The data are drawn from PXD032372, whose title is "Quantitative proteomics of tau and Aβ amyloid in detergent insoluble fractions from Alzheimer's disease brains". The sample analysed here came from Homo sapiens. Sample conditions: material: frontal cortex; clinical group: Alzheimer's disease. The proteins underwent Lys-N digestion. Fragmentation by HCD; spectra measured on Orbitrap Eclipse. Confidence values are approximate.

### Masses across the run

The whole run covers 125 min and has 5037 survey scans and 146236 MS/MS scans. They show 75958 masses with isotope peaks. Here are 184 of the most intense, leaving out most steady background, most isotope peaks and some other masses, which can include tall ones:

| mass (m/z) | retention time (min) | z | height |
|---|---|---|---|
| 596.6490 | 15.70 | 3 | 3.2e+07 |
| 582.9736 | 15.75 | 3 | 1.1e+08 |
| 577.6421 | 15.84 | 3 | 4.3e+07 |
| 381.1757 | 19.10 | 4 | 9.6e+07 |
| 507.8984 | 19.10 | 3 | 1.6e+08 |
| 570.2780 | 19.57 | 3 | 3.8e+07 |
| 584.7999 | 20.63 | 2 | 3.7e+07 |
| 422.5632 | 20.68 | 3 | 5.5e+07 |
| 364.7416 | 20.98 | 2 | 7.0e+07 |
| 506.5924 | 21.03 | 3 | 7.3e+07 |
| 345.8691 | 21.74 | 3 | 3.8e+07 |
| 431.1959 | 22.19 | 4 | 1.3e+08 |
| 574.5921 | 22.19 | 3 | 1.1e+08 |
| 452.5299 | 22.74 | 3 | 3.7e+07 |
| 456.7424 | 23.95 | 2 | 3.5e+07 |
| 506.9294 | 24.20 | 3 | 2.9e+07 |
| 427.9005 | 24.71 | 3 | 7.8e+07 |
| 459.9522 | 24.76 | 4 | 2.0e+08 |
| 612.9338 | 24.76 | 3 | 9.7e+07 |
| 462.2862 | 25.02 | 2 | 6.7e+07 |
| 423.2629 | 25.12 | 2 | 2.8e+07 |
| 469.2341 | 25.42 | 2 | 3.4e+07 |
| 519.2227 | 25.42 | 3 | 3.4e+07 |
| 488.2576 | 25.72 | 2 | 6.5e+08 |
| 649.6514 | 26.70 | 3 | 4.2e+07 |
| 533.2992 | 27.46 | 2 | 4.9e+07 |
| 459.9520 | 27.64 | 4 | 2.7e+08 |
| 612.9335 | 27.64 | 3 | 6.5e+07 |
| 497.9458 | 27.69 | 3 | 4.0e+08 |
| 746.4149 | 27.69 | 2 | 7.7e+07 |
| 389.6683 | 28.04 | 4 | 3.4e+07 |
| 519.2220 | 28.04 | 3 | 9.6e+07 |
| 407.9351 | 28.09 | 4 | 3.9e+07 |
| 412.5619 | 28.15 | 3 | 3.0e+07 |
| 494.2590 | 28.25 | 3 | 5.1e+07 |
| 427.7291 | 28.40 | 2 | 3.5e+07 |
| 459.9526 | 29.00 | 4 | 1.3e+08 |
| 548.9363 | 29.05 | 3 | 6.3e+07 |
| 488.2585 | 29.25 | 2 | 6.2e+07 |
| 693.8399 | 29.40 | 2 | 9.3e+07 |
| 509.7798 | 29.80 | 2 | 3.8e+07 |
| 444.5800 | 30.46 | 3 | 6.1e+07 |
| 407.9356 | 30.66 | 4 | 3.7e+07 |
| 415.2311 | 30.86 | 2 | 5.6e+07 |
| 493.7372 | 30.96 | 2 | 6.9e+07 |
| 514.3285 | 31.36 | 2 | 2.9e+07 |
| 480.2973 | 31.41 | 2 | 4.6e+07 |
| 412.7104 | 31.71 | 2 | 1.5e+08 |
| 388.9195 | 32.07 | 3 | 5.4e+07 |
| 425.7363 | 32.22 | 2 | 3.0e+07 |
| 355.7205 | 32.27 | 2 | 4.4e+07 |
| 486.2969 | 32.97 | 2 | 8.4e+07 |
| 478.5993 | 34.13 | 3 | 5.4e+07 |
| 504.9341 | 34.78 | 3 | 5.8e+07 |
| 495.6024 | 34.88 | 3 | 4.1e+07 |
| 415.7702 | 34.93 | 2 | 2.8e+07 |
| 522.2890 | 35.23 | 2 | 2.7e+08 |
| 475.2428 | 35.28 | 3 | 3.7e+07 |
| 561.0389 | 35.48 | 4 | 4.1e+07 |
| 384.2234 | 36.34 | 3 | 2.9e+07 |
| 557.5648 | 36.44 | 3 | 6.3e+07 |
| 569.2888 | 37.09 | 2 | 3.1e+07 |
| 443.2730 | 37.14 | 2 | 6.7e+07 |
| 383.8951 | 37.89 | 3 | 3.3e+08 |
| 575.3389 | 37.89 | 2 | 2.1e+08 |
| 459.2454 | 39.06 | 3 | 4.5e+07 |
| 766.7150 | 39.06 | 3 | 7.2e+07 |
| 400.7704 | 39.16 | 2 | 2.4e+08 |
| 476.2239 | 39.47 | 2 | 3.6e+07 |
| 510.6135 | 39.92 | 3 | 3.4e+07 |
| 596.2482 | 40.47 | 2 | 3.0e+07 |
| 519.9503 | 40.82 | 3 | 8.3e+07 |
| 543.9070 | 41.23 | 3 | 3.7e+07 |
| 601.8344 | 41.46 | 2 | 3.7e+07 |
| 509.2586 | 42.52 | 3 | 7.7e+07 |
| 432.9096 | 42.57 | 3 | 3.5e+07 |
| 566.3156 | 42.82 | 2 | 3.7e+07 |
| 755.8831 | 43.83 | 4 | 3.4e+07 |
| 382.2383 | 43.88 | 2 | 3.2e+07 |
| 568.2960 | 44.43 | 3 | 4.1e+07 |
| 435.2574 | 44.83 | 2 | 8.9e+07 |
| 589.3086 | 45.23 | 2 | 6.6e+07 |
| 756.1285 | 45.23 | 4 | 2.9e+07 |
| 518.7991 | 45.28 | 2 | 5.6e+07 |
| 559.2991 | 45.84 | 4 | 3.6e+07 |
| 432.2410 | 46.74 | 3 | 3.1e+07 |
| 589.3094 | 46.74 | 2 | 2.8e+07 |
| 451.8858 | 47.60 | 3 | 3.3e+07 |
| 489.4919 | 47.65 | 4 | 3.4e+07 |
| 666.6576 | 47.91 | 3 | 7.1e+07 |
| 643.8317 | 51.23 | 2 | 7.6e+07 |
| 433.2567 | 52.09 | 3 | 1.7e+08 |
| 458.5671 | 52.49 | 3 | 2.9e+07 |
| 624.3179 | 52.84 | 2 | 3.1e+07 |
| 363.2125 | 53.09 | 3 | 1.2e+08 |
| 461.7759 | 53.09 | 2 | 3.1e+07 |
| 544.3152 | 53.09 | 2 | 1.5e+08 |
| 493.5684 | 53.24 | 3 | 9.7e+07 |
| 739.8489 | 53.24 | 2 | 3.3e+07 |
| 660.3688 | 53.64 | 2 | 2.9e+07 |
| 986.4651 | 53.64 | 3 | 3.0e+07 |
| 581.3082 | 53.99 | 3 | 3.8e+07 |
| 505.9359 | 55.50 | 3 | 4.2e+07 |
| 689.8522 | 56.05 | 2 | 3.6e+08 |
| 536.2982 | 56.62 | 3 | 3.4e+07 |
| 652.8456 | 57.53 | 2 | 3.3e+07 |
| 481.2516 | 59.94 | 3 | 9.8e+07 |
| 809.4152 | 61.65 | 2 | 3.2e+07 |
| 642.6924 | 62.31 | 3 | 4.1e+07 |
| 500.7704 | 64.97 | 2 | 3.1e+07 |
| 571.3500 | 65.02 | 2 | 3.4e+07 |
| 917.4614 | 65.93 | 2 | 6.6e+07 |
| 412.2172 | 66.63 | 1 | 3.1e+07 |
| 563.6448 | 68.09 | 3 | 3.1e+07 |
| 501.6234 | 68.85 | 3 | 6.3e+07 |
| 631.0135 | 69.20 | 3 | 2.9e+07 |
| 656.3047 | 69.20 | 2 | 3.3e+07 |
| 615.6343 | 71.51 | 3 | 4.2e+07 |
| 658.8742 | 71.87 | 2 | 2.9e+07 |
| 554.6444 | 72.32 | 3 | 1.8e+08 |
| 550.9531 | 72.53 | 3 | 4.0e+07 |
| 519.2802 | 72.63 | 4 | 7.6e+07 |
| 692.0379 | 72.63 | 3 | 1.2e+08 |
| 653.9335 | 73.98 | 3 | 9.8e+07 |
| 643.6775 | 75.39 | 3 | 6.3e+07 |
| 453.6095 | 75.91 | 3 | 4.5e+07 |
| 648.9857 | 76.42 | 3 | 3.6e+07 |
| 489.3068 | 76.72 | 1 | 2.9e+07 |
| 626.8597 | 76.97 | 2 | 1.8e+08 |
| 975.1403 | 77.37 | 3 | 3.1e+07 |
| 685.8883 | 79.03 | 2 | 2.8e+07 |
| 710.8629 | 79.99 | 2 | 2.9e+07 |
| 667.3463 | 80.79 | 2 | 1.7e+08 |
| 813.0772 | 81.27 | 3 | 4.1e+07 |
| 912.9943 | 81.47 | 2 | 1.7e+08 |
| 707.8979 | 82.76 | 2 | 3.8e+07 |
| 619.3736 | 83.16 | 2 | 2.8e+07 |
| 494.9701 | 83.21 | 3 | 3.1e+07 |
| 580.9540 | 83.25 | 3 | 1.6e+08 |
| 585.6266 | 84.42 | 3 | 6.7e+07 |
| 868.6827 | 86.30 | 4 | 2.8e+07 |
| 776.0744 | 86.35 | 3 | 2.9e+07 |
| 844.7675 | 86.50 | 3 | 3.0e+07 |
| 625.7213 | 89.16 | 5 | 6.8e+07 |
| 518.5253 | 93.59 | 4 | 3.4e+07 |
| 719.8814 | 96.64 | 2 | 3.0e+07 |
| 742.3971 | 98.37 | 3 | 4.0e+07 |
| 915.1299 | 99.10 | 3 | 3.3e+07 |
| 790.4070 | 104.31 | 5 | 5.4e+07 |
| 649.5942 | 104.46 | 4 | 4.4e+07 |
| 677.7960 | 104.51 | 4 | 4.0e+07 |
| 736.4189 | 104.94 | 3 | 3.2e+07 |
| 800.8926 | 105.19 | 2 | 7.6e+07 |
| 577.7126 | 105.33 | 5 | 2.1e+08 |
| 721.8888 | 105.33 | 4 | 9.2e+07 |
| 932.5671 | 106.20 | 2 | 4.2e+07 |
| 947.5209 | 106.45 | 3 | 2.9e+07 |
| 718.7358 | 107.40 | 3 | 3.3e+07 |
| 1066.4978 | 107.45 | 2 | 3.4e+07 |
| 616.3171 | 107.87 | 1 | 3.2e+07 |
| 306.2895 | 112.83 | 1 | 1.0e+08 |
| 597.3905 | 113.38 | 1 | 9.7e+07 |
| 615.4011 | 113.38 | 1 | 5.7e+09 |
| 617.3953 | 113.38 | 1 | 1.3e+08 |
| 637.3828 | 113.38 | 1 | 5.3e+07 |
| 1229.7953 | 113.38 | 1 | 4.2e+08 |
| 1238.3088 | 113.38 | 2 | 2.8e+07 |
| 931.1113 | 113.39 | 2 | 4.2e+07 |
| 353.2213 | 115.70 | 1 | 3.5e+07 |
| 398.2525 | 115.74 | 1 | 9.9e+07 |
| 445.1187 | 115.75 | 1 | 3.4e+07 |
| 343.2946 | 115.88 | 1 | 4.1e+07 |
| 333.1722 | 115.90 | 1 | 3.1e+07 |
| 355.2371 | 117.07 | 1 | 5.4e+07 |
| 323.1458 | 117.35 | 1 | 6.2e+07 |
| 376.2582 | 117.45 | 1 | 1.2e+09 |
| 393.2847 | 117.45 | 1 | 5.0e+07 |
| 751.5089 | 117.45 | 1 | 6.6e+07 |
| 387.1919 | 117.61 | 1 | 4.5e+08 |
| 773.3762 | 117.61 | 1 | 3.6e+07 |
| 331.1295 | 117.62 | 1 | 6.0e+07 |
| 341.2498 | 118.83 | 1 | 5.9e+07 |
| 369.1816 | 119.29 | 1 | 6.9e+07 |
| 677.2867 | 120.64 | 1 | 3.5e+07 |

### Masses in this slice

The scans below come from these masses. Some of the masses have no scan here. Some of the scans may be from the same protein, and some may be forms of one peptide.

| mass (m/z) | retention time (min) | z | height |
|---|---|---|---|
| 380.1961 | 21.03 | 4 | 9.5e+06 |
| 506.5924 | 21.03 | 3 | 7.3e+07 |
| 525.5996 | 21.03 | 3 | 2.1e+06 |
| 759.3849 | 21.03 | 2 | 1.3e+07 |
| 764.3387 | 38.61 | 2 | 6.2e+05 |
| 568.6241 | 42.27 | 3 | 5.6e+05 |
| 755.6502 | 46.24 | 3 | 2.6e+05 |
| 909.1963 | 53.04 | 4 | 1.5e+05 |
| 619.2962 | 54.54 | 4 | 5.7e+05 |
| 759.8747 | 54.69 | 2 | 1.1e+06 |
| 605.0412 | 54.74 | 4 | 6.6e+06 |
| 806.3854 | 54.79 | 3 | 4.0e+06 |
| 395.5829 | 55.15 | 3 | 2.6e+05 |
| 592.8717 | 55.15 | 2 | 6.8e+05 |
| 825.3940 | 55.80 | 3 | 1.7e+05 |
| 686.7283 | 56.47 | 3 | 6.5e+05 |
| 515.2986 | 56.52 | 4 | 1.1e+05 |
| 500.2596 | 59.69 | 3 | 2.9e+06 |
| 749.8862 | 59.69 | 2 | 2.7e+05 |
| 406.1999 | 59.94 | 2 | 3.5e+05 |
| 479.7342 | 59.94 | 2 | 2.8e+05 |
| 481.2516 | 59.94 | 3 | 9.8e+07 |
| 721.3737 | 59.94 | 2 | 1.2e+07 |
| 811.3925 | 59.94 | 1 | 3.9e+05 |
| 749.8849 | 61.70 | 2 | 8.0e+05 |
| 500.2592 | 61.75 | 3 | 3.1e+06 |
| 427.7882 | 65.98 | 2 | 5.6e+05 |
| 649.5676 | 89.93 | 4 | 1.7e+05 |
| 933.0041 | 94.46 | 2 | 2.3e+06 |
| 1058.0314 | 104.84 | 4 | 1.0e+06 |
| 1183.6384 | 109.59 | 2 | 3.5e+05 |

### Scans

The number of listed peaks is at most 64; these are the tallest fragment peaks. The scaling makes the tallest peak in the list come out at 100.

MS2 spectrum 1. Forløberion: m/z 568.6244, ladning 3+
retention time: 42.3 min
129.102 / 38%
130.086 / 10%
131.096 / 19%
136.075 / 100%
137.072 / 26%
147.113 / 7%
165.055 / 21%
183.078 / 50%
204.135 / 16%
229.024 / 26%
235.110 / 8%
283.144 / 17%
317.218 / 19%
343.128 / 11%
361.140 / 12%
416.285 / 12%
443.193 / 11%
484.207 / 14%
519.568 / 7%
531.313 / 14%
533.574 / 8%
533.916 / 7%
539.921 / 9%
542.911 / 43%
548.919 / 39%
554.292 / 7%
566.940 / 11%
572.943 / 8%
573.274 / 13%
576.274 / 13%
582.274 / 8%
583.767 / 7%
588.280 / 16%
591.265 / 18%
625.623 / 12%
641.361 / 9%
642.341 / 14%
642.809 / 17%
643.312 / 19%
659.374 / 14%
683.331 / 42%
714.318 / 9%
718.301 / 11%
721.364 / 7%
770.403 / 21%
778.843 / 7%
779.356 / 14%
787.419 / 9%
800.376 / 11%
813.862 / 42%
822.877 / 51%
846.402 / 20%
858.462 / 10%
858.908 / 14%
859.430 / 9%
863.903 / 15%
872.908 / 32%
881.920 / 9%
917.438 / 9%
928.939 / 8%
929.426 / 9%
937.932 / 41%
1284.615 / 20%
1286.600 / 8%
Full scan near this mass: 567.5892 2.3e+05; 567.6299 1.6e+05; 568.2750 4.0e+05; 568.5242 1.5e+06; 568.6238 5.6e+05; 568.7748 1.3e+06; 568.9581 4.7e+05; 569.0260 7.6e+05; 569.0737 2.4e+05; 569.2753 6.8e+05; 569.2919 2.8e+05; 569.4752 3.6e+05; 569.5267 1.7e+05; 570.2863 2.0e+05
Assigned peaks: no ion series assigned
Peptide matches: unidentified

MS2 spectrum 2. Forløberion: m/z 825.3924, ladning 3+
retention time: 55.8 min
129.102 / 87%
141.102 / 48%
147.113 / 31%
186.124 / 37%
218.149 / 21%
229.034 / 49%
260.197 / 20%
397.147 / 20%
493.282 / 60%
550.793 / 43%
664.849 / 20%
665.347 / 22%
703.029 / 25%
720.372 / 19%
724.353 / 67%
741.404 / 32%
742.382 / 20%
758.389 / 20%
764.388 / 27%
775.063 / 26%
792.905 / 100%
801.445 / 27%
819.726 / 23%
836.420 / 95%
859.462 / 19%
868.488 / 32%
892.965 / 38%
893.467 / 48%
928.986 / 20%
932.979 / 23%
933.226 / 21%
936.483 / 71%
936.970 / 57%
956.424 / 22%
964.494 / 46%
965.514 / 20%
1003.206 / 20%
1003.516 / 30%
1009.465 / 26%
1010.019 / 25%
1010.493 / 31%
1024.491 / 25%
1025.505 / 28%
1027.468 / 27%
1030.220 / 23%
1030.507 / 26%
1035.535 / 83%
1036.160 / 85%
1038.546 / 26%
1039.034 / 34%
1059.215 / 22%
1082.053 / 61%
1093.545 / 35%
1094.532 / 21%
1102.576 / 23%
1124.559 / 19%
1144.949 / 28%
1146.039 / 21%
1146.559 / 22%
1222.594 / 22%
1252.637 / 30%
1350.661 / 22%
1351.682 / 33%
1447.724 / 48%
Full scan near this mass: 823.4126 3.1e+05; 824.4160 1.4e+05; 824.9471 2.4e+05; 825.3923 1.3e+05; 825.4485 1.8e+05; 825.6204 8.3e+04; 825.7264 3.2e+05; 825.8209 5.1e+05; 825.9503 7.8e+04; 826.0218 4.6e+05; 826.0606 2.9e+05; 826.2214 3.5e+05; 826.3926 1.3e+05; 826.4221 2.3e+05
Assigned peaks:
y1-H2O: 129.10
y1: 147.11
b1: 186.12
y2: 260.20
y13++: 724.35
y7: 801.45
prec-NH3+++: 819.73
b7: 956.42
y8: 964.49
b8-H2O: 1009.47
b8: 1027.47
y9: 1093.55
y10: 1222.59
y12: 1350.66
y13: 1447.72
Peptide matches:
#1 (cam)-KFC(cam)DYGKAPGAEEYAQQDVLK | 65%
#2 K(cam)FC(cam)DYGKAPGAEEYAQQDVLK | 15%
#3 something unlisted | 20%
The fragments leave the site open.

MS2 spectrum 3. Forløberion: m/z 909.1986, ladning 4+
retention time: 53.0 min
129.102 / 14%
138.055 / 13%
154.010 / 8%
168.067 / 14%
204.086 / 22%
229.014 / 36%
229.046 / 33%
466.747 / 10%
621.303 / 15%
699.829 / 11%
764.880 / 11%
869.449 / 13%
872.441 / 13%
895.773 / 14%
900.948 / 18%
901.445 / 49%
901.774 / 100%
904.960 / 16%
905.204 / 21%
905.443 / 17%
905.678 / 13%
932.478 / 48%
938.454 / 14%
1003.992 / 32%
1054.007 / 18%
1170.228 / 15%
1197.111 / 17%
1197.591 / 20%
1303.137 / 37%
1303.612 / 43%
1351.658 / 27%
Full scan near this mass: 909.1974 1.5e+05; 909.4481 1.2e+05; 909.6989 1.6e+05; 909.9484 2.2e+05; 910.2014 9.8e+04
Assigned peaks:
b11++: 466.75
b14++: 621.30
b16-NH3++: 699.83
b17++: 764.88
y24+++: 901.45
y24+++ M+1: 901.77
prec-NH3++++: 904.96
prec-NH3++++ M+1: 905.20
b11: 932.48
y17++: 1003.99
y21++: 1197.11
y23++: 1303.14
y24++: 1351.66
Peptide matches:
#1 KGGSGGKTTGTPPDSSLVTYELHSRPEQDKFSQAA | 60%
#2 something unlisted | 40%

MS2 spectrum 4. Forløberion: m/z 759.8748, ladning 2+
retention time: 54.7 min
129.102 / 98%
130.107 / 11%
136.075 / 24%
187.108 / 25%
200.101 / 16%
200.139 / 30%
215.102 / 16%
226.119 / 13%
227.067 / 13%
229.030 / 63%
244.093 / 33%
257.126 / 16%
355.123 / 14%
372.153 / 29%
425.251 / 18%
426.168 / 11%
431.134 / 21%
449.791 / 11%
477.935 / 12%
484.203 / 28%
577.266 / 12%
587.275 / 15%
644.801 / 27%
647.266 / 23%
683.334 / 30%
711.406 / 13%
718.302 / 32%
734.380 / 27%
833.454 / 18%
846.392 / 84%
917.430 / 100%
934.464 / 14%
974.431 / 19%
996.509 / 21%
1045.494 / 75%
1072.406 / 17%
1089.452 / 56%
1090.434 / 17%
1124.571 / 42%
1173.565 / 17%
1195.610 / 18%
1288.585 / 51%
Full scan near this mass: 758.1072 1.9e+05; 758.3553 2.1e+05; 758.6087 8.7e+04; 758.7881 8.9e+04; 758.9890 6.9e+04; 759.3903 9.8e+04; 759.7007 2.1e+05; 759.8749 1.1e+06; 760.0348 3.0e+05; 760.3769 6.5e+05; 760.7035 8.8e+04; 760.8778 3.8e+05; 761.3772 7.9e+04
Assigned peaks:
imm(Y): 136.08
b2: 200.14
internal-APG: 226.12
internal-QQD: 372.15
b5: 425.25
internal-PGAEE: 484.20
b11++: 587.28
b12++: 644.80
internal-PGAEEY: 647.27
b7: 683.33
b8: 846.39
b9: 917.43
b10: 1045.49
b11: 1173.57
b12: 1288.59
Peptide matches:
#1 KAPGAEEYAQQDVL | 99%

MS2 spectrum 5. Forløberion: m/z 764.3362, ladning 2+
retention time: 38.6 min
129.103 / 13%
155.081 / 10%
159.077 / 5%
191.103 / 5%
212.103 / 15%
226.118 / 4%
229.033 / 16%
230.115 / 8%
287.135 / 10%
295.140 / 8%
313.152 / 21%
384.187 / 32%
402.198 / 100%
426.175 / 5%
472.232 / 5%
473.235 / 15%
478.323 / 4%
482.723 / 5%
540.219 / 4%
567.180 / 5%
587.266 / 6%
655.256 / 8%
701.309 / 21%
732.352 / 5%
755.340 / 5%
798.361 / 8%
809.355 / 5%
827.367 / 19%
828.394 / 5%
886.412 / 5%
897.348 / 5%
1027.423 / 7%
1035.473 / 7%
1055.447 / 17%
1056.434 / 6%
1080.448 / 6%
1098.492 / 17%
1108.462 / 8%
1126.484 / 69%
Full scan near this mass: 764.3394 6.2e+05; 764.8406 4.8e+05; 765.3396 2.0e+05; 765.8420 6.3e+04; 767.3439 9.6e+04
Assigned peaks:
internal-GP: 155.08
internal-GT: 159.08
y2: 191.10
internal-GGP: 212.10
b2-H2O: 226.12
y3-H2O: 230.12
y4-H2O: 287.14
internal-PGGT: 313.15
y5-H2O: 384.19
y5: 402.20
b4: 472.23
y6: 473.24
internal-PC(cam)APGG: 540.22
b5: 587.27
b7: 701.31
prec-H2O++: 755.34
b8: 798.36
y9-H2O: 809.36
y9: 827.37
b10: 1055.45
y12: 1056.43
a11: 1098.49
b11-H2O: 1108.46
b11: 1126.48
Peptide matches:
#1 KDEVDGGPPC(cam)APGGTA | 90%

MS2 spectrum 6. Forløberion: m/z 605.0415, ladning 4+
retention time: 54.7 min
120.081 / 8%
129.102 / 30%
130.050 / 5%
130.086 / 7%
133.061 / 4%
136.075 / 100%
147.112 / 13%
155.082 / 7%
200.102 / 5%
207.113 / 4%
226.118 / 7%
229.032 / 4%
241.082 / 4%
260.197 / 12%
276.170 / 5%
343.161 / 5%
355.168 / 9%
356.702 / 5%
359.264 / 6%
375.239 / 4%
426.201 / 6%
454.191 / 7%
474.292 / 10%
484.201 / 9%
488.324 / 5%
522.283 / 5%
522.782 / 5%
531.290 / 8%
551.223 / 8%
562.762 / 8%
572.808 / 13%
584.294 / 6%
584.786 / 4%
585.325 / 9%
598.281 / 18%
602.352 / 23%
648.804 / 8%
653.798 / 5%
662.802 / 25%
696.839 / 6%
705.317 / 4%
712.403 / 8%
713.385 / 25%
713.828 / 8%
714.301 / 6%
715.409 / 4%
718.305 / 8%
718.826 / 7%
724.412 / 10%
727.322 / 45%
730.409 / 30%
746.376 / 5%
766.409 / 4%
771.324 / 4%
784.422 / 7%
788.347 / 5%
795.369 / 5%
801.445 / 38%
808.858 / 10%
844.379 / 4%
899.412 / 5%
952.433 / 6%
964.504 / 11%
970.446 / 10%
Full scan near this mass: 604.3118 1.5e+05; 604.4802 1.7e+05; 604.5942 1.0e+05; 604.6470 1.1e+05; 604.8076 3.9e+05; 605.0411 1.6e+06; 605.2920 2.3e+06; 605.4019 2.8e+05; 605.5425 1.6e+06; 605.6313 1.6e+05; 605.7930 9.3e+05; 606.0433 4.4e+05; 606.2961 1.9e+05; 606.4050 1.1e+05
Assigned peaks:
imm(F): 120.08
y1-H2O: 129.10
y1-NH3: 130.09
imm(Y): 136.08
y1: 147.11
internal-PG: 155.08
internal-AQ: 200.10
internal-APG: 226.12
y2: 260.20
b2: 276.17
internal-QDV: 343.16
y6-H2O++: 356.70
y3: 359.26
y4: 474.29
internal-PGAEE: 484.20
b4: 551.22
b10++: 562.76
y5-NH3: 585.33
b11++: 598.28
y5: 602.35
b12-H2O++: 653.80
b12++: 662.80
y6-H2O: 712.40
y6-NH3: 713.39
b13++: 727.32
y6: 730.41
y7-NH3: 784.42
y7: 801.45
b14++: 808.86
b15++: 844.38
b7: 899.41
b8-H2O: 952.43
y8: 964.50
b8: 970.45
Peptide matches:
#1 KFC(cam)DYGKAPGAEEYAQQDVLK | 99%

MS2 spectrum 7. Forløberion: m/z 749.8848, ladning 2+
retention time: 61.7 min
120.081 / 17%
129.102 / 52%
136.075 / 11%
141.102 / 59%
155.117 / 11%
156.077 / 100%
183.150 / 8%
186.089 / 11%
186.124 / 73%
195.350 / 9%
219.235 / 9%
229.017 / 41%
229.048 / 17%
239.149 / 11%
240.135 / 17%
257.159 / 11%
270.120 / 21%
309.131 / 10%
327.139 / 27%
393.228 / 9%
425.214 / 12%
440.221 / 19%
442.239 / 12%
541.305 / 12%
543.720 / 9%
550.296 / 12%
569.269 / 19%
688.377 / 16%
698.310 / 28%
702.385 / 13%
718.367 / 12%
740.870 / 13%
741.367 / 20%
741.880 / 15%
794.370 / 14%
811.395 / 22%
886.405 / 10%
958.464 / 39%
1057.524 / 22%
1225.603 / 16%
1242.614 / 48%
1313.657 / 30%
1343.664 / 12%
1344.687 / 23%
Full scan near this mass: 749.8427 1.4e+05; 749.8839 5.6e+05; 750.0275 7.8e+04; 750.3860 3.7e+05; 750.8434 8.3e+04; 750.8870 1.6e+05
Assigned peaks:
imm(F): 120.08
y1: 156.08
internal-GQ: 186.09
b1: 186.12
b2-H2O: 239.15
b2-NH3: 240.14
b2: 257.16
y2: 270.12
y3-H2O: 309.13
y3: 327.14
b4-NH3: 425.21
y4: 440.22
b4: 442.24
b5: 541.31
y5: 569.27
b6: 688.38
y6: 698.31
prec-H2O++: 740.87
prec-NH3++: 741.37
y7-NH3: 794.37
y7: 811.40
y8: 958.46
y9: 1057.52
y11: 1242.61
y12: 1313.66
Peptide matches:
#1 (cam)-KAGQVFLEELGNH | 85%
#2 something unlisted | 15%

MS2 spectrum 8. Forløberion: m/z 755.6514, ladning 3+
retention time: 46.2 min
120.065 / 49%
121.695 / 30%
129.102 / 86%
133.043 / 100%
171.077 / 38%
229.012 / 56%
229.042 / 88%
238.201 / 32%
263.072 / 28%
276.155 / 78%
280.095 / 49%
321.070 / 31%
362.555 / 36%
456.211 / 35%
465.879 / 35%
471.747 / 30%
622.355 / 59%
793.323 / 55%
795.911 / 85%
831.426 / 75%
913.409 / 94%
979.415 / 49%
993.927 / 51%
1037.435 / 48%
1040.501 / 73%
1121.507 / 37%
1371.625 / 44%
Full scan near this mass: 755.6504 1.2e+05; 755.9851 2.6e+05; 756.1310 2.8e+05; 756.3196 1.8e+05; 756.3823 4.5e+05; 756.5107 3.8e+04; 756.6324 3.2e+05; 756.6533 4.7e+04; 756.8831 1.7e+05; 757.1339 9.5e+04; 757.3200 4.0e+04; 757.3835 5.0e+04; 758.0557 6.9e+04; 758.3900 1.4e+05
Assigned peaks:
y1: 120.07
imm(C(cam)): 133.04
y2: 280.10
internal-PGTAE: 456.21
b17++: 913.41
b9: 1037.44
Peptide matches:
#1 KSC(cam)ESNSPFPVHPGTAEC(cam)C(cam)T | 90%

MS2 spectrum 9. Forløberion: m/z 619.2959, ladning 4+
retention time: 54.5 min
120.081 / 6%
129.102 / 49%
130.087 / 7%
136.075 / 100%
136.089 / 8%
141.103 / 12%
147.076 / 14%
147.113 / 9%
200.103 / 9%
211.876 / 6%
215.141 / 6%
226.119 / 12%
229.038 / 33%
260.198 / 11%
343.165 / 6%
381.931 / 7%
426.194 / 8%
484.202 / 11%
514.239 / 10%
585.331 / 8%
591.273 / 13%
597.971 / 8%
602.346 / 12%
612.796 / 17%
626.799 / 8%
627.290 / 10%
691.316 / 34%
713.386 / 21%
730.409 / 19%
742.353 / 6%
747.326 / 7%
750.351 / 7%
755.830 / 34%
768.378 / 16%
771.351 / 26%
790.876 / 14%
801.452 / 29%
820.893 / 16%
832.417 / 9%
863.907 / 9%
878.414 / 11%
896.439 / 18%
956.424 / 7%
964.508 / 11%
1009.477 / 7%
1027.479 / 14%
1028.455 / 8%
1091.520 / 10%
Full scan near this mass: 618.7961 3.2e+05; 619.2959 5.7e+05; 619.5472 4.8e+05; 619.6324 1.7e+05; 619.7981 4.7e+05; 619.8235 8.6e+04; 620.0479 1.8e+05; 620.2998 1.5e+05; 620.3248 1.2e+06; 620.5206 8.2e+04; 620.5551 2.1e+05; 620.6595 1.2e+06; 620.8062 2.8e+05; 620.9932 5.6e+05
Assigned peaks:
imm(F): 120.08
y1-H2O: 129.10
y1-NH3: 130.09
imm(Y): 136.08
y1: 147.11
internal-AQ: 200.10
internal-APG: 226.12
y2: 260.20
b8+++: 343.17
internal-PGAEE: 484.20
b8++: 514.24
y5-NH3: 585.33
b10++: 591.27
y5: 602.35
b11++: 626.80
b12++: 691.32
y6-NH3: 713.39
y6: 730.41
b13-NH3++: 747.33
b13++: 755.83
y7: 801.45
b7: 956.42
y8: 964.51
b8: 1027.48
Peptide matches:
#1 KFC(cam)DYGK(cam)APGAEEYAQQDVLK | 25%
#2 KFC(cam)D(cam)YGKAPGAEEYAQQDVLK | 25%
#3 (cam)-KFC(cam)DYGKAPGAEEYAQQDVLK | 15%
#4 something unlisted | 35%
The fragments leave the site open.

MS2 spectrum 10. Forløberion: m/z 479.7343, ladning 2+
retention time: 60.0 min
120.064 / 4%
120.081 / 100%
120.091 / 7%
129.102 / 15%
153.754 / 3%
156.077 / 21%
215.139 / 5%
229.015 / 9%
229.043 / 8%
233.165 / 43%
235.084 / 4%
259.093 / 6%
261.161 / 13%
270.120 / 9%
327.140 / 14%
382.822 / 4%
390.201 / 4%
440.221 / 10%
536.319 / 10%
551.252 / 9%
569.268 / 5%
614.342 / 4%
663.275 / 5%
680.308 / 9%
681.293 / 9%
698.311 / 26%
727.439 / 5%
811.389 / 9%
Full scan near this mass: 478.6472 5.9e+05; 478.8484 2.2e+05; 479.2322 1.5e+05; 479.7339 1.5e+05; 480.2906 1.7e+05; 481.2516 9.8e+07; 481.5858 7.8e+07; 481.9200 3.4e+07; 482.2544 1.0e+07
Against scan 7, the neutral mass is about 540.30 Da lighter. Recurring here: that scan's y1, y2, y3, y4, y5, y6 and y7.
Assigned peaks:
imm(F): 120.08
y1: 156.08
a2: 233.17
internal-EE: 259.09
b2: 261.16
y2: 270.12
y3: 327.14
b3: 390.20
y4: 440.22
y5-H2O: 551.25
y5: 569.27
y6-H2O: 680.31
y6-NH3: 681.29
y6: 698.31
y7: 811.39
Peptide matches:
#1 FLEELGNH | 99%

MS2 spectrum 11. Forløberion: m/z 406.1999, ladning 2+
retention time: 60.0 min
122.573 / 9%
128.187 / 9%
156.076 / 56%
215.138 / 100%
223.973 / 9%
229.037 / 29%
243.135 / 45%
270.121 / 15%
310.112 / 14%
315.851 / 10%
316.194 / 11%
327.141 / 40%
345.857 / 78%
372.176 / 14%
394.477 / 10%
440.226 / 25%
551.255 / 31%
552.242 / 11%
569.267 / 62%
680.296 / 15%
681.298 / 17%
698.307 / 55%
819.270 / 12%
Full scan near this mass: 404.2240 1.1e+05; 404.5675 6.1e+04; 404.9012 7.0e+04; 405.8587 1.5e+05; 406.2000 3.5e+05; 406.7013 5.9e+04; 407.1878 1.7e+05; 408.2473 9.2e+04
Against scan 10, this peptide measures about 147.07 Da lighter. The two peak together, so the shorter may have broken off the longer in the ion source. The peaks in common include scan 10's y1, y2, y3, y4, y5 and y6. Moved by the same mass: scan 10's b3 to 243.14 (b2 here).
Assigned peaks:
y1: 156.08
a2: 215.14
b2: 243.14
y2: 270.12
y3-NH3: 310.11
y3: 327.14
b3: 372.18
y4: 440.23
y5-H2O: 551.26
y5-NH3: 552.24
y5: 569.27
y6-H2O: 680.30
y6: 698.31
Peptide matches:
#1 LEELGNH | 99%

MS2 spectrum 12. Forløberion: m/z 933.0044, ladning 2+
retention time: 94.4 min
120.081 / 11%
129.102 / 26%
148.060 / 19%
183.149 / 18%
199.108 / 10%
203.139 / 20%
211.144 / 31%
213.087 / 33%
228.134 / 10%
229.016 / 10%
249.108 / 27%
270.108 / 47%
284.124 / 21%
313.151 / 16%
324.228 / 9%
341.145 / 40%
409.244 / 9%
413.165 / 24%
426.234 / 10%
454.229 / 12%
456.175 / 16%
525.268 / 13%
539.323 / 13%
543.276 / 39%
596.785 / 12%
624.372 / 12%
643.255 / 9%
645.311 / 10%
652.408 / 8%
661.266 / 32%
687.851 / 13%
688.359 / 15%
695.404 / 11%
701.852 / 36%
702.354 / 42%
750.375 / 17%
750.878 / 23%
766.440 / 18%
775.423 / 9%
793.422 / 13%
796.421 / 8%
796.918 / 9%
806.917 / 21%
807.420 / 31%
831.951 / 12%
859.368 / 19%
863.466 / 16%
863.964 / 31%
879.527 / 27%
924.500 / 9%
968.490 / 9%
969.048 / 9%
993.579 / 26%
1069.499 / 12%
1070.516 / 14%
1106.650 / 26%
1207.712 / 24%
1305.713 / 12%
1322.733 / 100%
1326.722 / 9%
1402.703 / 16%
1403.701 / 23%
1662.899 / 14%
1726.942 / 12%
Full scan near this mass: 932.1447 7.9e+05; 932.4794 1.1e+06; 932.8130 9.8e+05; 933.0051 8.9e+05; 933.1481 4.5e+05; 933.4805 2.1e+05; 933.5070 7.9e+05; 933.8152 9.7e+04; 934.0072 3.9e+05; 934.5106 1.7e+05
Assigned peaks:
y2: 203.14
internal-GPD: 270.11
internal-PDA: 284.12
internal-GPDA: 341.15
internal-PDGAL: 454.23
y6-H2O: 525.27
y6: 543.28
b6: 624.37
b7: 695.40
b8: 766.44
b16++: 796.42
b16++ M+1: 796.92
b17++: 831.95
b9: 879.53
prec-NH3++: 924.50
b10: 993.58
b11: 1106.65
b12: 1207.71
b13-NH3: 1305.71
b13: 1322.73
b17: 1662.90
Peptide matches:
#1 KLLGPDAAINLTDPDGALA | 99%
Probably mixed in: KLTQDSRM(ox)ESPIPILPLPTPDAETE, 3+, precursor 932.14. Ions: y1 148.06, y2 249.11, y6 661.27, y8 859.37, y10 1069.50, b12 1402.70

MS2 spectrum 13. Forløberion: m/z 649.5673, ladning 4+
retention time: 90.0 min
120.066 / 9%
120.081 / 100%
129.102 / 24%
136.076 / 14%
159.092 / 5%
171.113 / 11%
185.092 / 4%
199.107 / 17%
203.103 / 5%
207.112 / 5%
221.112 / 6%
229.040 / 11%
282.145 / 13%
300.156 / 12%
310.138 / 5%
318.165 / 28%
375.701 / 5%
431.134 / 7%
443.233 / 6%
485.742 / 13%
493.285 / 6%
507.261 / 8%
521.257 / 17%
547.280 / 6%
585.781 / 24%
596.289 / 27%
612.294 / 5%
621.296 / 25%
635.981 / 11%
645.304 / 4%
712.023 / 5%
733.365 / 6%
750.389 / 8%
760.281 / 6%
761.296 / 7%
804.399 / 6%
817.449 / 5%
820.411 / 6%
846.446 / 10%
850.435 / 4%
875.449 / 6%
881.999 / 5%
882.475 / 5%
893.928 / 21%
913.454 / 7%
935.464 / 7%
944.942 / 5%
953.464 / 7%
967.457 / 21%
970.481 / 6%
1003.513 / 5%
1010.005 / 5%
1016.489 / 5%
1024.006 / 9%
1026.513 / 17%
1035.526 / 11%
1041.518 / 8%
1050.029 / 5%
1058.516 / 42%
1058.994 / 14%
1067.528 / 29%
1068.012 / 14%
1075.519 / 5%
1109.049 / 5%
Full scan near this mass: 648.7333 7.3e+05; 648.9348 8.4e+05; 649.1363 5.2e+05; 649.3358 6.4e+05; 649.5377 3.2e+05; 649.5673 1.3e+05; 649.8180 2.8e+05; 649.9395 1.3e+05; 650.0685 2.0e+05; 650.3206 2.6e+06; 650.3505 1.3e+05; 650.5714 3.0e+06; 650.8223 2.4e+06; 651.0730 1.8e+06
Assigned peaks:
imm(F): 120.08
imm(Y): 136.08
imm(W): 159.09
internal-PPD: 310.14
y11++: 585.78
prec-NH3++++: 645.30
b13-NH3++: 733.37
y7: 804.40
b7: 817.45
b17++: 944.94
b8: 1003.51
y9: 1016.49
Peptide matches:
#1 KELEFLGWYTTGGPPDPSDIHVH | 90%

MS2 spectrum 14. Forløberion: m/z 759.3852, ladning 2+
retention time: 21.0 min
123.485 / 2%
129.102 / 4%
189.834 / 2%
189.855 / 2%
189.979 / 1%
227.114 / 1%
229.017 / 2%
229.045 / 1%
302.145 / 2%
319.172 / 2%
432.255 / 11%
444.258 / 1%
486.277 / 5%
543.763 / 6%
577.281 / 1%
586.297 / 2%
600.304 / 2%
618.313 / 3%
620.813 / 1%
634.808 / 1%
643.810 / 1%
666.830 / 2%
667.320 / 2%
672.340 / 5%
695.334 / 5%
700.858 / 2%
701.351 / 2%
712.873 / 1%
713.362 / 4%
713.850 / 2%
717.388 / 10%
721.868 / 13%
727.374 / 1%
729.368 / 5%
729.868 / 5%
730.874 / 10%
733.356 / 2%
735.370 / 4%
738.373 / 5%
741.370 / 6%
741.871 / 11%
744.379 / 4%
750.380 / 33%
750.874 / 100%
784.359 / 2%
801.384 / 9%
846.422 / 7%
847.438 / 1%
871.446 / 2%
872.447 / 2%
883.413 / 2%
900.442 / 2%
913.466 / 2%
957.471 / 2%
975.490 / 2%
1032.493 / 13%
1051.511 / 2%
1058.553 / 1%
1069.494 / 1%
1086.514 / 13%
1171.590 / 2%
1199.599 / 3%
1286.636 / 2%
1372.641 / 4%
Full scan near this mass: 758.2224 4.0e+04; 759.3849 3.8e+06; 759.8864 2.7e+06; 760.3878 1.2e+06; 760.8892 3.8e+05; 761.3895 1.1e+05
Assigned peaks:
y3-NH3: 302.15
y3: 319.17
y4: 432.26
b5: 486.28
b11++: 543.76
b12++: 600.30
y6: 618.31
b13-H2O++: 634.81
b13++: 643.81
y13++: 666.83
b7: 672.34
y14++: 695.33
b14-H2O++: 712.87
b14-NH3++: 713.36
y7: 717.39
b14++: 721.87
prec-H2O++: 750.38
prec-NH3++: 750.87
b8-NH3: 784.36
b8: 801.38
y8: 846.42
b9-NH3: 883.41
b9: 900.44
b10: 957.47
y10: 1032.49
b11-NH3: 1069.49
b11: 1086.51
b12: 1199.60
b13: 1286.64
y14-NH3: 1372.64
Peptide matches:
#1 KGGSRGEEVGELSRG | 99%

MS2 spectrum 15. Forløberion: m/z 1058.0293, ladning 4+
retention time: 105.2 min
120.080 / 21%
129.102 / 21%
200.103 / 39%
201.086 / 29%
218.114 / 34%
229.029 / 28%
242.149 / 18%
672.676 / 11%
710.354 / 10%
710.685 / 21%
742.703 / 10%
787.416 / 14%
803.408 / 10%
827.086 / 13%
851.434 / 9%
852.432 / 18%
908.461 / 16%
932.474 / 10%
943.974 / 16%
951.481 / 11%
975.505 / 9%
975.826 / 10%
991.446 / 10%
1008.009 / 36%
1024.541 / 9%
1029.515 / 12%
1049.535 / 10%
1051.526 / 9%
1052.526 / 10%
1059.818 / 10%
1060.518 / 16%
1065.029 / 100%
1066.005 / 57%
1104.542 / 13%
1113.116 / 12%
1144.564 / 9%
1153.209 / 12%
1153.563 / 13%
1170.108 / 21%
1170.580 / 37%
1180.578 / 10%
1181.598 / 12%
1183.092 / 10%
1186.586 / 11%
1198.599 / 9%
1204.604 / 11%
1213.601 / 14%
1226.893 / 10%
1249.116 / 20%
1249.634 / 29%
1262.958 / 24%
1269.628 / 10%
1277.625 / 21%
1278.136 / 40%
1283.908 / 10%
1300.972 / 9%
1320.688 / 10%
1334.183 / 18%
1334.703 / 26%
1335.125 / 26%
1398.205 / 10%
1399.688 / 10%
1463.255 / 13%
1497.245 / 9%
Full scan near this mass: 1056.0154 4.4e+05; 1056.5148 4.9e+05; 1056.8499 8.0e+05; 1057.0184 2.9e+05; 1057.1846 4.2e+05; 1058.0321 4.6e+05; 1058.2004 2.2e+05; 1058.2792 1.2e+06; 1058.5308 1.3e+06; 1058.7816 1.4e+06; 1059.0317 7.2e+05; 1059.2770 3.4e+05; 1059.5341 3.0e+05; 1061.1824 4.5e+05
Assigned peaks:
y2-H2O: 200.10
y2-NH3: 201.09
y2: 218.11
internal-AGL: 242.15
b18+++: 710.35
b18+++ M+1: 710.69
b19+++: 742.70
b15++: 908.46
b25+++: 932.47
b16++: 943.97
b26+++: 951.48
b17++: 1008.01
b18++: 1065.03
b19-H2O++: 1104.54
b20++: 1170.11
b32+++: 1186.59
b21-H2O++: 1204.60
b21++: 1213.60
b22++: 1249.12
b23++: 1277.63
b23++ M+1: 1278.14
b24++: 1334.18
b25++: 1398.21
Peptide matches:
#1 KRLTELETAVRC(cam)DQDAQNPLSAGLQGAC(cam)LMETVELLQA | 90%

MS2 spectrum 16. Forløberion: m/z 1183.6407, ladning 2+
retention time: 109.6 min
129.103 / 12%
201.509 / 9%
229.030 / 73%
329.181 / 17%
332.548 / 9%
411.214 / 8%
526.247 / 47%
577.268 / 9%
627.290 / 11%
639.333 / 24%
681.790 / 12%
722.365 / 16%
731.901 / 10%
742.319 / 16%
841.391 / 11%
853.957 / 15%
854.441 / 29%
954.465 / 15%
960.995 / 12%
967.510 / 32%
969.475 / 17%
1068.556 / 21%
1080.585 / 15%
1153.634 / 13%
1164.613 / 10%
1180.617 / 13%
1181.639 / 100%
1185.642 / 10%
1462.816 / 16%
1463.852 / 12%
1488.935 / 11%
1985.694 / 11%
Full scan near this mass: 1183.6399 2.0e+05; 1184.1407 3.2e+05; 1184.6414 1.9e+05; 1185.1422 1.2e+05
Assigned peaks:
internal-ITN: 329.18
internal-PLAED: 526.25
internal-PLAEDI: 639.33
b14++: 731.90
b16++: 853.96
b18++: 961.00
b9: 969.48
b10: 1068.56
b11-NH3: 1164.61
b11: 1181.64
y11: 1185.64
b14: 1462.82
Peptide matches:
#1 KVPTADLEDVLPLAEDITNILS | 90%

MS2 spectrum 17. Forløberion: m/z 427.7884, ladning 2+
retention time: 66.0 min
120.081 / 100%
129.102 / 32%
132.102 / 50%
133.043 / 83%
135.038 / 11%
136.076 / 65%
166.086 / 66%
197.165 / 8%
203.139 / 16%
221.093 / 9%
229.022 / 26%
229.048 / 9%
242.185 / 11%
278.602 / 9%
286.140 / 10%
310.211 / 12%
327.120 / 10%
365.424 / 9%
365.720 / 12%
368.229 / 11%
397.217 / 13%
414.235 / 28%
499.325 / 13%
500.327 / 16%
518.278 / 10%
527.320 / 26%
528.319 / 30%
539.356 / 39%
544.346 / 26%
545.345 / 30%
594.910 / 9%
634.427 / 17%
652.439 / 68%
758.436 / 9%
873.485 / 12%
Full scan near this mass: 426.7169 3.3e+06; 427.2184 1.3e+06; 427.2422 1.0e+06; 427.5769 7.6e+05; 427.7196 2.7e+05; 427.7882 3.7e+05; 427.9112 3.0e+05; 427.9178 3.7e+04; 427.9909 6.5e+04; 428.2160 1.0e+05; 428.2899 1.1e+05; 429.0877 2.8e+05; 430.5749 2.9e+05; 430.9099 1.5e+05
Assigned peaks:
y2: 203.14
b2: 242.19
b5: 539.36
b6-H2O: 634.43
b6: 652.44
Peptide matches:
#1 KLTPVLLA | 90%

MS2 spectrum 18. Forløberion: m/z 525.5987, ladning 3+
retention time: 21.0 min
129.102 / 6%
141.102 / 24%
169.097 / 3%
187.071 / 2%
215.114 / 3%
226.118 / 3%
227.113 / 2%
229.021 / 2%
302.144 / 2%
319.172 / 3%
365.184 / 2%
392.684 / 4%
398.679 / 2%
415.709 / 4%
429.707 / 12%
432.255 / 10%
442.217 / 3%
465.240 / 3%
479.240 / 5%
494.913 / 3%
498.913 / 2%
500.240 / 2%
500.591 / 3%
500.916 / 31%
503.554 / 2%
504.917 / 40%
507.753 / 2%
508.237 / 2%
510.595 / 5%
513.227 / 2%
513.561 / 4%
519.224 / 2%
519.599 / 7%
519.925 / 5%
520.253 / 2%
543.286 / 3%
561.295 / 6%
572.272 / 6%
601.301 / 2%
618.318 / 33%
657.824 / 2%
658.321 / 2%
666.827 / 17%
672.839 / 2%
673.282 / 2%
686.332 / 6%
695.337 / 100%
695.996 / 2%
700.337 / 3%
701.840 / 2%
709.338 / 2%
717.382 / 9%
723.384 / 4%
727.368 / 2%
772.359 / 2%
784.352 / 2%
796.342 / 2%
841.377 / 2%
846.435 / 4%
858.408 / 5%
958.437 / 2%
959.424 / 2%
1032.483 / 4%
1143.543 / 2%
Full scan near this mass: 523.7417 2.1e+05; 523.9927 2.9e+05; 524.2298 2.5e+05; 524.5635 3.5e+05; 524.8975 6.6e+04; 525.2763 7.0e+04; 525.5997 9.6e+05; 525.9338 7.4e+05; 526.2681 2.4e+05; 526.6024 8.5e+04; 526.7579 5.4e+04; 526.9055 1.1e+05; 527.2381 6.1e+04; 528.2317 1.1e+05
Assigned peaks:
internal-GE: 187.07
y2-NH3: 215.11
b2-NH3: 226.12
y3-NH3: 302.14
y3: 319.17
b7++: 365.18
b8++: 429.71
y4: 432.26
b9++: 479.24
b10++: 507.75
y10-NH3++: 508.24
prec-H2O+++: 519.60
prec-NH3+++: 519.93
y5-H2O: 543.29
y5: 561.30
b11++: 572.27
y6-NH3: 601.30
y6: 618.32
y13-H2O++: 657.82
y13-NH3++: 658.32
y13++: 666.83
y14-H2O++: 686.33
y14++: 695.34
y7: 717.38
b8-NH3: 841.38
y8: 846.44
b8: 858.41
y9-NH3: 958.44
y10: 1032.48
b11: 1143.54
Peptide matches:
#1 (cam)-KGGSRGEEVGELSRG | 50%
#2 K(cam)GGSRGEEVGELSRG | 20%
#3 something unlisted | 30%
The fragments leave the site open.

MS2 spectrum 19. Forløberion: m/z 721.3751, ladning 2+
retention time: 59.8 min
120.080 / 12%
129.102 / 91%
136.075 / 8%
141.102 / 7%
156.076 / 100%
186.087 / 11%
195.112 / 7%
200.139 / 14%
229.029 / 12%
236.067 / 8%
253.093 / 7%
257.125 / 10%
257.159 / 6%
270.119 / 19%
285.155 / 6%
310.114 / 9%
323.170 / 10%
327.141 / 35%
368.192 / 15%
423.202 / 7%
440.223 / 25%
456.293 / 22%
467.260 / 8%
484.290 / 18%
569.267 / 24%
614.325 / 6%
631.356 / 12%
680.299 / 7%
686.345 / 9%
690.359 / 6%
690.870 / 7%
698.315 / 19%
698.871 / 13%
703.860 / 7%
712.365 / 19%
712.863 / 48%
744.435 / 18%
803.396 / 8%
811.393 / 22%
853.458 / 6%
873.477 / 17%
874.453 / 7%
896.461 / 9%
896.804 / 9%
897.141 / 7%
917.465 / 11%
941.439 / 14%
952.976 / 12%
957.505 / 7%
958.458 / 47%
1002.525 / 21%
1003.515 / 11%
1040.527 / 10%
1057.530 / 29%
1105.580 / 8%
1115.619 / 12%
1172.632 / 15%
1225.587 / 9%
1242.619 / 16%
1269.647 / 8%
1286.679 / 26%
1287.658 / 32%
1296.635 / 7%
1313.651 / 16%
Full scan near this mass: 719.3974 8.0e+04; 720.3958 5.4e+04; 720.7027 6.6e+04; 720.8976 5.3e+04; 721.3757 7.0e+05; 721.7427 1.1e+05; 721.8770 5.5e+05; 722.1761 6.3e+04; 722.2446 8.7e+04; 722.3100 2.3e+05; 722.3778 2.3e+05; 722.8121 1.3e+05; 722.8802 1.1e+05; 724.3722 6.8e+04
Compared with scan 7, the neutral mass is about 57.02 Da lighter. Recurring here: scan 7's y4, y5, y6, y7, y8, y9, y11 and y12. Shifted by that mass: that scan's b2 to 200.14, b5 to 484.29, b6 to 631.36.
Assigned peaks:
imm(F): 120.08
y1: 156.08
internal-GQ: 186.09
b2: 200.14
y2-NH3: 253.09
internal-AGQ: 257.13
b3: 257.16
y2: 270.12
internal-GQV: 285.16
y3-NH3: 310.11
y3: 327.14
b4-NH3: 368.19
y4-NH3: 423.20
y4: 440.22
a5: 456.29
b5-NH3: 467.26
b5: 484.29
y5: 569.27
b6-NH3: 614.33
b6: 631.36
y6-H2O: 680.30
y6: 698.32
prec-H2O++: 712.37
prec-NH3++: 712.86
b7: 744.44
y7: 811.39
b8: 873.48
y8-NH3: 941.44
y8: 958.46
b9: 1002.53
y9: 1057.53
b10: 1115.62
b11: 1172.63
y11-NH3: 1225.59
y11: 1242.62
b12-NH3: 1269.65
b12: 1286.68
y12-NH3: 1296.64
y12: 1313.65
Peptide matches:
#1 KAGQVFLEELGNH | 99%

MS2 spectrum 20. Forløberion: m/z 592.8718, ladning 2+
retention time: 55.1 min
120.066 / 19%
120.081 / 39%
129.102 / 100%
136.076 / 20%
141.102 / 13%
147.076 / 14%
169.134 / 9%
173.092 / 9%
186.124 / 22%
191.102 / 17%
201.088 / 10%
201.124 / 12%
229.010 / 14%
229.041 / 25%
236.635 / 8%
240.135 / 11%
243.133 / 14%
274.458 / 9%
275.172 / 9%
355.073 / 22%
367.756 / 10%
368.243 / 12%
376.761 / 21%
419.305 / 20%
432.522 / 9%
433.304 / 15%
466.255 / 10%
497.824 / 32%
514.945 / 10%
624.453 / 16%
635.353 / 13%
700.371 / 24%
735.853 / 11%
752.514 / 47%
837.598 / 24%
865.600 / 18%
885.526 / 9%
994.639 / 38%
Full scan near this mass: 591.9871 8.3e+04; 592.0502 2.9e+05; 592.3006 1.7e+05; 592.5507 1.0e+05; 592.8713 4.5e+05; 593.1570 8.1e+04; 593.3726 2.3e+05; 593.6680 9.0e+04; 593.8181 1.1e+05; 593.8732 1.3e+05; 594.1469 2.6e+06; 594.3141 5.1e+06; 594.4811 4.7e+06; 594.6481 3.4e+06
Assigned peaks:
y1: 120.07
y2-H2O: 173.09
y2: 191.10
b6-H2O++: 367.76
b6-NH3++: 368.24
b6++: 376.76
b7++: 433.30
b8++: 497.82
b5: 624.45
b6: 752.51
a7: 837.60
b7: 865.60
b8: 994.64
Peptide matches:
#1 KRLLLQLEAT | 99%

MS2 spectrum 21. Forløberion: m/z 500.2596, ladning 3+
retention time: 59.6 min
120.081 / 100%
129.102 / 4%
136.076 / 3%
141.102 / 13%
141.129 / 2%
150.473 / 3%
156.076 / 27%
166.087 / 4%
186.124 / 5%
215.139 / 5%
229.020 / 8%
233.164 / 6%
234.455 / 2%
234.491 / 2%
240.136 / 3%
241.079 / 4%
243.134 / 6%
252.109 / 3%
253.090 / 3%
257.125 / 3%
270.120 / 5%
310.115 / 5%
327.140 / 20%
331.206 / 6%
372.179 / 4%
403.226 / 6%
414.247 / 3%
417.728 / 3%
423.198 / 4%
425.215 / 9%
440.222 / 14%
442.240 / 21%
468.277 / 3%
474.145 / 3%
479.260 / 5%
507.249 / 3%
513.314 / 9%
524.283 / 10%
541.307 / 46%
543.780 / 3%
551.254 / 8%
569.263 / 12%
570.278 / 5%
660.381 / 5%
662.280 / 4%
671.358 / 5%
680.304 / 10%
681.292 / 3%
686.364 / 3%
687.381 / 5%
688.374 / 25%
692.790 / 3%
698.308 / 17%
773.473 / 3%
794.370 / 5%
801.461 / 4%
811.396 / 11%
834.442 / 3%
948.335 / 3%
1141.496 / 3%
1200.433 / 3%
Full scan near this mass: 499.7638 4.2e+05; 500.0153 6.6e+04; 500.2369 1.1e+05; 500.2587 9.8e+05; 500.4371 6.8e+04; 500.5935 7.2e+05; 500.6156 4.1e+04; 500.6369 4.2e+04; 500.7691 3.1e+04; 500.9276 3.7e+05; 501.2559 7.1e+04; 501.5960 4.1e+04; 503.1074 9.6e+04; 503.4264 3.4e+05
Same neutral mass as scan 7, at another charge, but 2 min earlier. The peaks in common include that scan's b6, y1, y2, y3, y4, y5, y6 and y7.
Assigned peaks:
b2-H2O++: 120.08
y1: 156.08
b1: 186.12
internal-LE-CO: 215.14
b2-NH3: 240.14
internal-LE: 243.13
y2-H2O: 252.11
y2-NH3: 253.09
internal-AGQ: 257.13
y2: 270.12
y3-NH3: 310.12
y3: 327.14
internal-LEE: 372.18
a4: 414.25
y4-NH3: 423.20
b4-NH3: 425.22
y4: 440.22
b4: 442.24
a5: 513.31
b5-NH3: 524.28
b5: 541.31
y5-H2O: 551.25
y5: 569.26
a6: 660.38
b6-NH3: 671.36
y6-H2O: 680.30
y6-NH3: 681.29
b6: 688.37
y6: 698.31
y7-NH3: 794.37
b7: 801.46
y7: 811.40
Peptide matches:
#1 (cam)-KAGQVFLEELGNH | 85%
#2 something unlisted | 15%

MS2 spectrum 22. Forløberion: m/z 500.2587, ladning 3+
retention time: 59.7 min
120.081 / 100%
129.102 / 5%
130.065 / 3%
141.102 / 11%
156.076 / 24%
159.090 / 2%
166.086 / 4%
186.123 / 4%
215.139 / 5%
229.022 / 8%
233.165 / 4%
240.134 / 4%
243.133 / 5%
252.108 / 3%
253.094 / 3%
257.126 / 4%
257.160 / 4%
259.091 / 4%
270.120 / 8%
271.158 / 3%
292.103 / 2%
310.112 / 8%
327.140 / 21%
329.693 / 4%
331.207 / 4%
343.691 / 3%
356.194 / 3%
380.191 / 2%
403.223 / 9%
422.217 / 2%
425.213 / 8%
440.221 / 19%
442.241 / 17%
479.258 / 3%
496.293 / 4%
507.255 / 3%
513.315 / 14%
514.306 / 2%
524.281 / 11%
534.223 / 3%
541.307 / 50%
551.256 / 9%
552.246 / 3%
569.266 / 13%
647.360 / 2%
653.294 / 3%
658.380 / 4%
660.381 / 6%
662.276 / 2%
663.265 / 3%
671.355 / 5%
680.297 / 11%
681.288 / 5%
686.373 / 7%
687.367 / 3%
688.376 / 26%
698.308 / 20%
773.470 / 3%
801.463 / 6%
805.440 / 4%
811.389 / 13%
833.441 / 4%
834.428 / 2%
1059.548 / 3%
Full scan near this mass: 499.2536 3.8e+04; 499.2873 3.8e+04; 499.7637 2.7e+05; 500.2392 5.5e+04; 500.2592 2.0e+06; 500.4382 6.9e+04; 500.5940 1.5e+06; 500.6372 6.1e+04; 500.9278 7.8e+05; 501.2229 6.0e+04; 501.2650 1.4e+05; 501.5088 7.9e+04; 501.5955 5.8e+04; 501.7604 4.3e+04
Same neutral mass as scan 7, at another charge, but 2 min earlier. Shared peaks include that scan's b6, y1, y2, y3, y4, y5, y6 and y7.
Assigned peaks:
b2-H2O++: 120.08
y1: 156.08
b1: 186.12
internal-LE-CO: 215.14
b2-NH3: 240.13
internal-LE: 243.13
y2-H2O: 252.11
y2-NH3: 253.09
internal-AGQ: 257.13
b2: 257.16
internal-EE: 259.09
y2: 270.12
b5++: 271.16
y3-NH3: 310.11
y3: 327.14
internal-AGQV: 356.19
y4-H2O: 422.22
b4-NH3: 425.21
y4: 440.22
b4: 442.24
a5: 513.32
b5-NH3: 524.28
b5: 541.31
y5-H2O: 551.26
y5: 569.27
a6: 660.38
b6-NH3: 671.36
y6-H2O: 680.30
y6-NH3: 681.29
b6: 688.38
y6: 698.31
a7: 773.47
b7: 801.46
y7: 811.39
b9: 1059.55
Peptide matches:
#1 (cam)-KAGQVFLEELGNH | 85%
#2 K(cam)AGQVFLEELGNH | 5%
The fragments leave the site open.

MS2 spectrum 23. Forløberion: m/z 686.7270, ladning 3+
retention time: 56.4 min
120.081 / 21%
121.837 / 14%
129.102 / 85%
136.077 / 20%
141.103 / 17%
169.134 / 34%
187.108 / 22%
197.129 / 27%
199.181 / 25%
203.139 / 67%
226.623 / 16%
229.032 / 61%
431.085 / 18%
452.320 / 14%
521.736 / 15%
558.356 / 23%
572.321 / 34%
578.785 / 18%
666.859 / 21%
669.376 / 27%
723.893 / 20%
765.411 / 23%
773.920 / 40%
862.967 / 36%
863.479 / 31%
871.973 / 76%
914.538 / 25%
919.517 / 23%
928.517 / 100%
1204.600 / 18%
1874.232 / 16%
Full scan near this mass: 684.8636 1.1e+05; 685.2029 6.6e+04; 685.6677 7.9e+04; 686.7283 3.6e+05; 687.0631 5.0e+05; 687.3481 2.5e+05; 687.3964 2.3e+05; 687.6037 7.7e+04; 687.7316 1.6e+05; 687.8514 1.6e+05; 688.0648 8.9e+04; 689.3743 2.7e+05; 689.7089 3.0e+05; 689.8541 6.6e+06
Assigned peaks:
internal-PV-CO: 169.13
internal-PV: 197.13
y2: 203.14
b5: 558.36
b12++: 666.86
b14-NH3++: 765.41
b14++: 773.92
b16-H2O++: 862.97
b16-NH3++: 863.48
b16++: 871.97
b17-H2O++: 919.52
b17++: 928.52
b11: 1204.60
Peptide matches:
#1 KTTVKESATEEKLTPVLLA | 90%

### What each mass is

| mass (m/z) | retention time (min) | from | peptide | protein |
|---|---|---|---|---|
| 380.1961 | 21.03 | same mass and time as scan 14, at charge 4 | KGGSRGEEVGELSRG | CNP |
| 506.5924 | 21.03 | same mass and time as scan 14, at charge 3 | KGGSRGEEVGELSRG | CNP |
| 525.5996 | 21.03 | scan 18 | (cam)-KGGSRGEEVGELSRG (only a guess) | CNP, if the peptide is right |
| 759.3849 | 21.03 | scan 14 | KGGSRGEEVGELSRG | CNP |
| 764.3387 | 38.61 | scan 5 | KDEVDGGPPC(cam)APGGTA | TMEM30A |
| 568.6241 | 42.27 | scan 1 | unlabelled | - |
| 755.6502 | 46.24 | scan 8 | KSC(cam)ESNSPFPVHPGTAEC(cam)C(cam)T | GC |
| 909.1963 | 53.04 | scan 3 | KGGSGGKTTGTPPDSSLVTYELHSRPEQDKFSQAA (uncertain) | DCTN2, if the peptide is right |
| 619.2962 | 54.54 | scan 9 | KFC(cam)DYGK(cam)APGAEEYAQQDVLK (only a guess) | CNP, if the peptide is right |
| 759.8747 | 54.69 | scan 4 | KAPGAEEYAQQDVL | CNP |
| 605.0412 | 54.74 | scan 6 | KFC(cam)DYGKAPGAEEYAQQDVLK | CNP |
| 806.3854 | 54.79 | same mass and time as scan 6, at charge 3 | KFC(cam)DYGKAPGAEEYAQQDVLK | CNP |
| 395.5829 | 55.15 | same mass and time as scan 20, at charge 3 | KRLLLQLEAT | DCTN2 |
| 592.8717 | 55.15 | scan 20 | KRLLLQLEAT | DCTN2 |
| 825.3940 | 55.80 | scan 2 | (cam)-KFC(cam)DYGKAPGAEEYAQQDVLK (uncertain) | CNP, if the peptide is right |
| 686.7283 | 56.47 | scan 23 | KTTVKESATEEKLTPVLLA | DCTN2 |
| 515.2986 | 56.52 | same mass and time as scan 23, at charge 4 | KTTVKESATEEKLTPVLLA | DCTN2 |
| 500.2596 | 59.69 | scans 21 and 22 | (cam)-KAGQVFLEELGNH | CNP |
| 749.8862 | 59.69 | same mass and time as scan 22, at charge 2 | (cam)-KAGQVFLEELGNH (site uncertain) | CNP |
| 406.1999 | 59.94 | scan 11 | LEELGNH | CNP |
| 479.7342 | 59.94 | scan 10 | FLEELGNH | CNP |
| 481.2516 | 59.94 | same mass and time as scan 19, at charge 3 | KAGQVFLEELGNH | CNP |
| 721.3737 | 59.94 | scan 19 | KAGQVFLEELGNH | CNP |
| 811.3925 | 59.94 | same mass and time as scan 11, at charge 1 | LEELGNH | CNP |
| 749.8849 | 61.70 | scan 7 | (cam)-KAGQVFLEELGNH | CNP |
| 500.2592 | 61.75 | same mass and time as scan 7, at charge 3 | (cam)-KAGQVFLEELGNH | CNP |
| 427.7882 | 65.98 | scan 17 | KLTPVLLA | DCTN2 |
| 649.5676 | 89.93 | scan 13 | KELEFLGWYTTGGPPDPSDIHVH | COPS6 |
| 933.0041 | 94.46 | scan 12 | KLLGPDAAINLTDPDGALA | DCTN2 |
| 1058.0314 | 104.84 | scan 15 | KRLTELETAVRC(cam)DQDAQNPLSAGLQGAC(cam)LMETVELLQA | DCTN2 |
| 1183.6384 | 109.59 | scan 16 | KVPTADLEDVLPLAEDITNILS | GC |

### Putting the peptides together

- Scans 4, 6, 7, 10, 11, 14, 19, 21 and 22: 6 peptides of 2',3'-cyclic-nucleotide 3'-phosphodiesterase (CNP, P09543). These scans cover residues 204-216, 255-275 and 356-370 of its 421 residues. Scans 2, 9 and 18 may belong here too.
- Scans 8 and 16: 2 peptides of Vitamin D-binding protein (GC, P02774). These scans cover residues 94-113 and 242-263 of its 474 residues.
- Scans 12, 15, 17, 20 and 23: 5 peptides of Dynactin subunit 2 (DCTN2, Q13561). These scans cover residues 121-139, 156-184 and 229-266 of its 401 residues. Scan 3 may belong here too.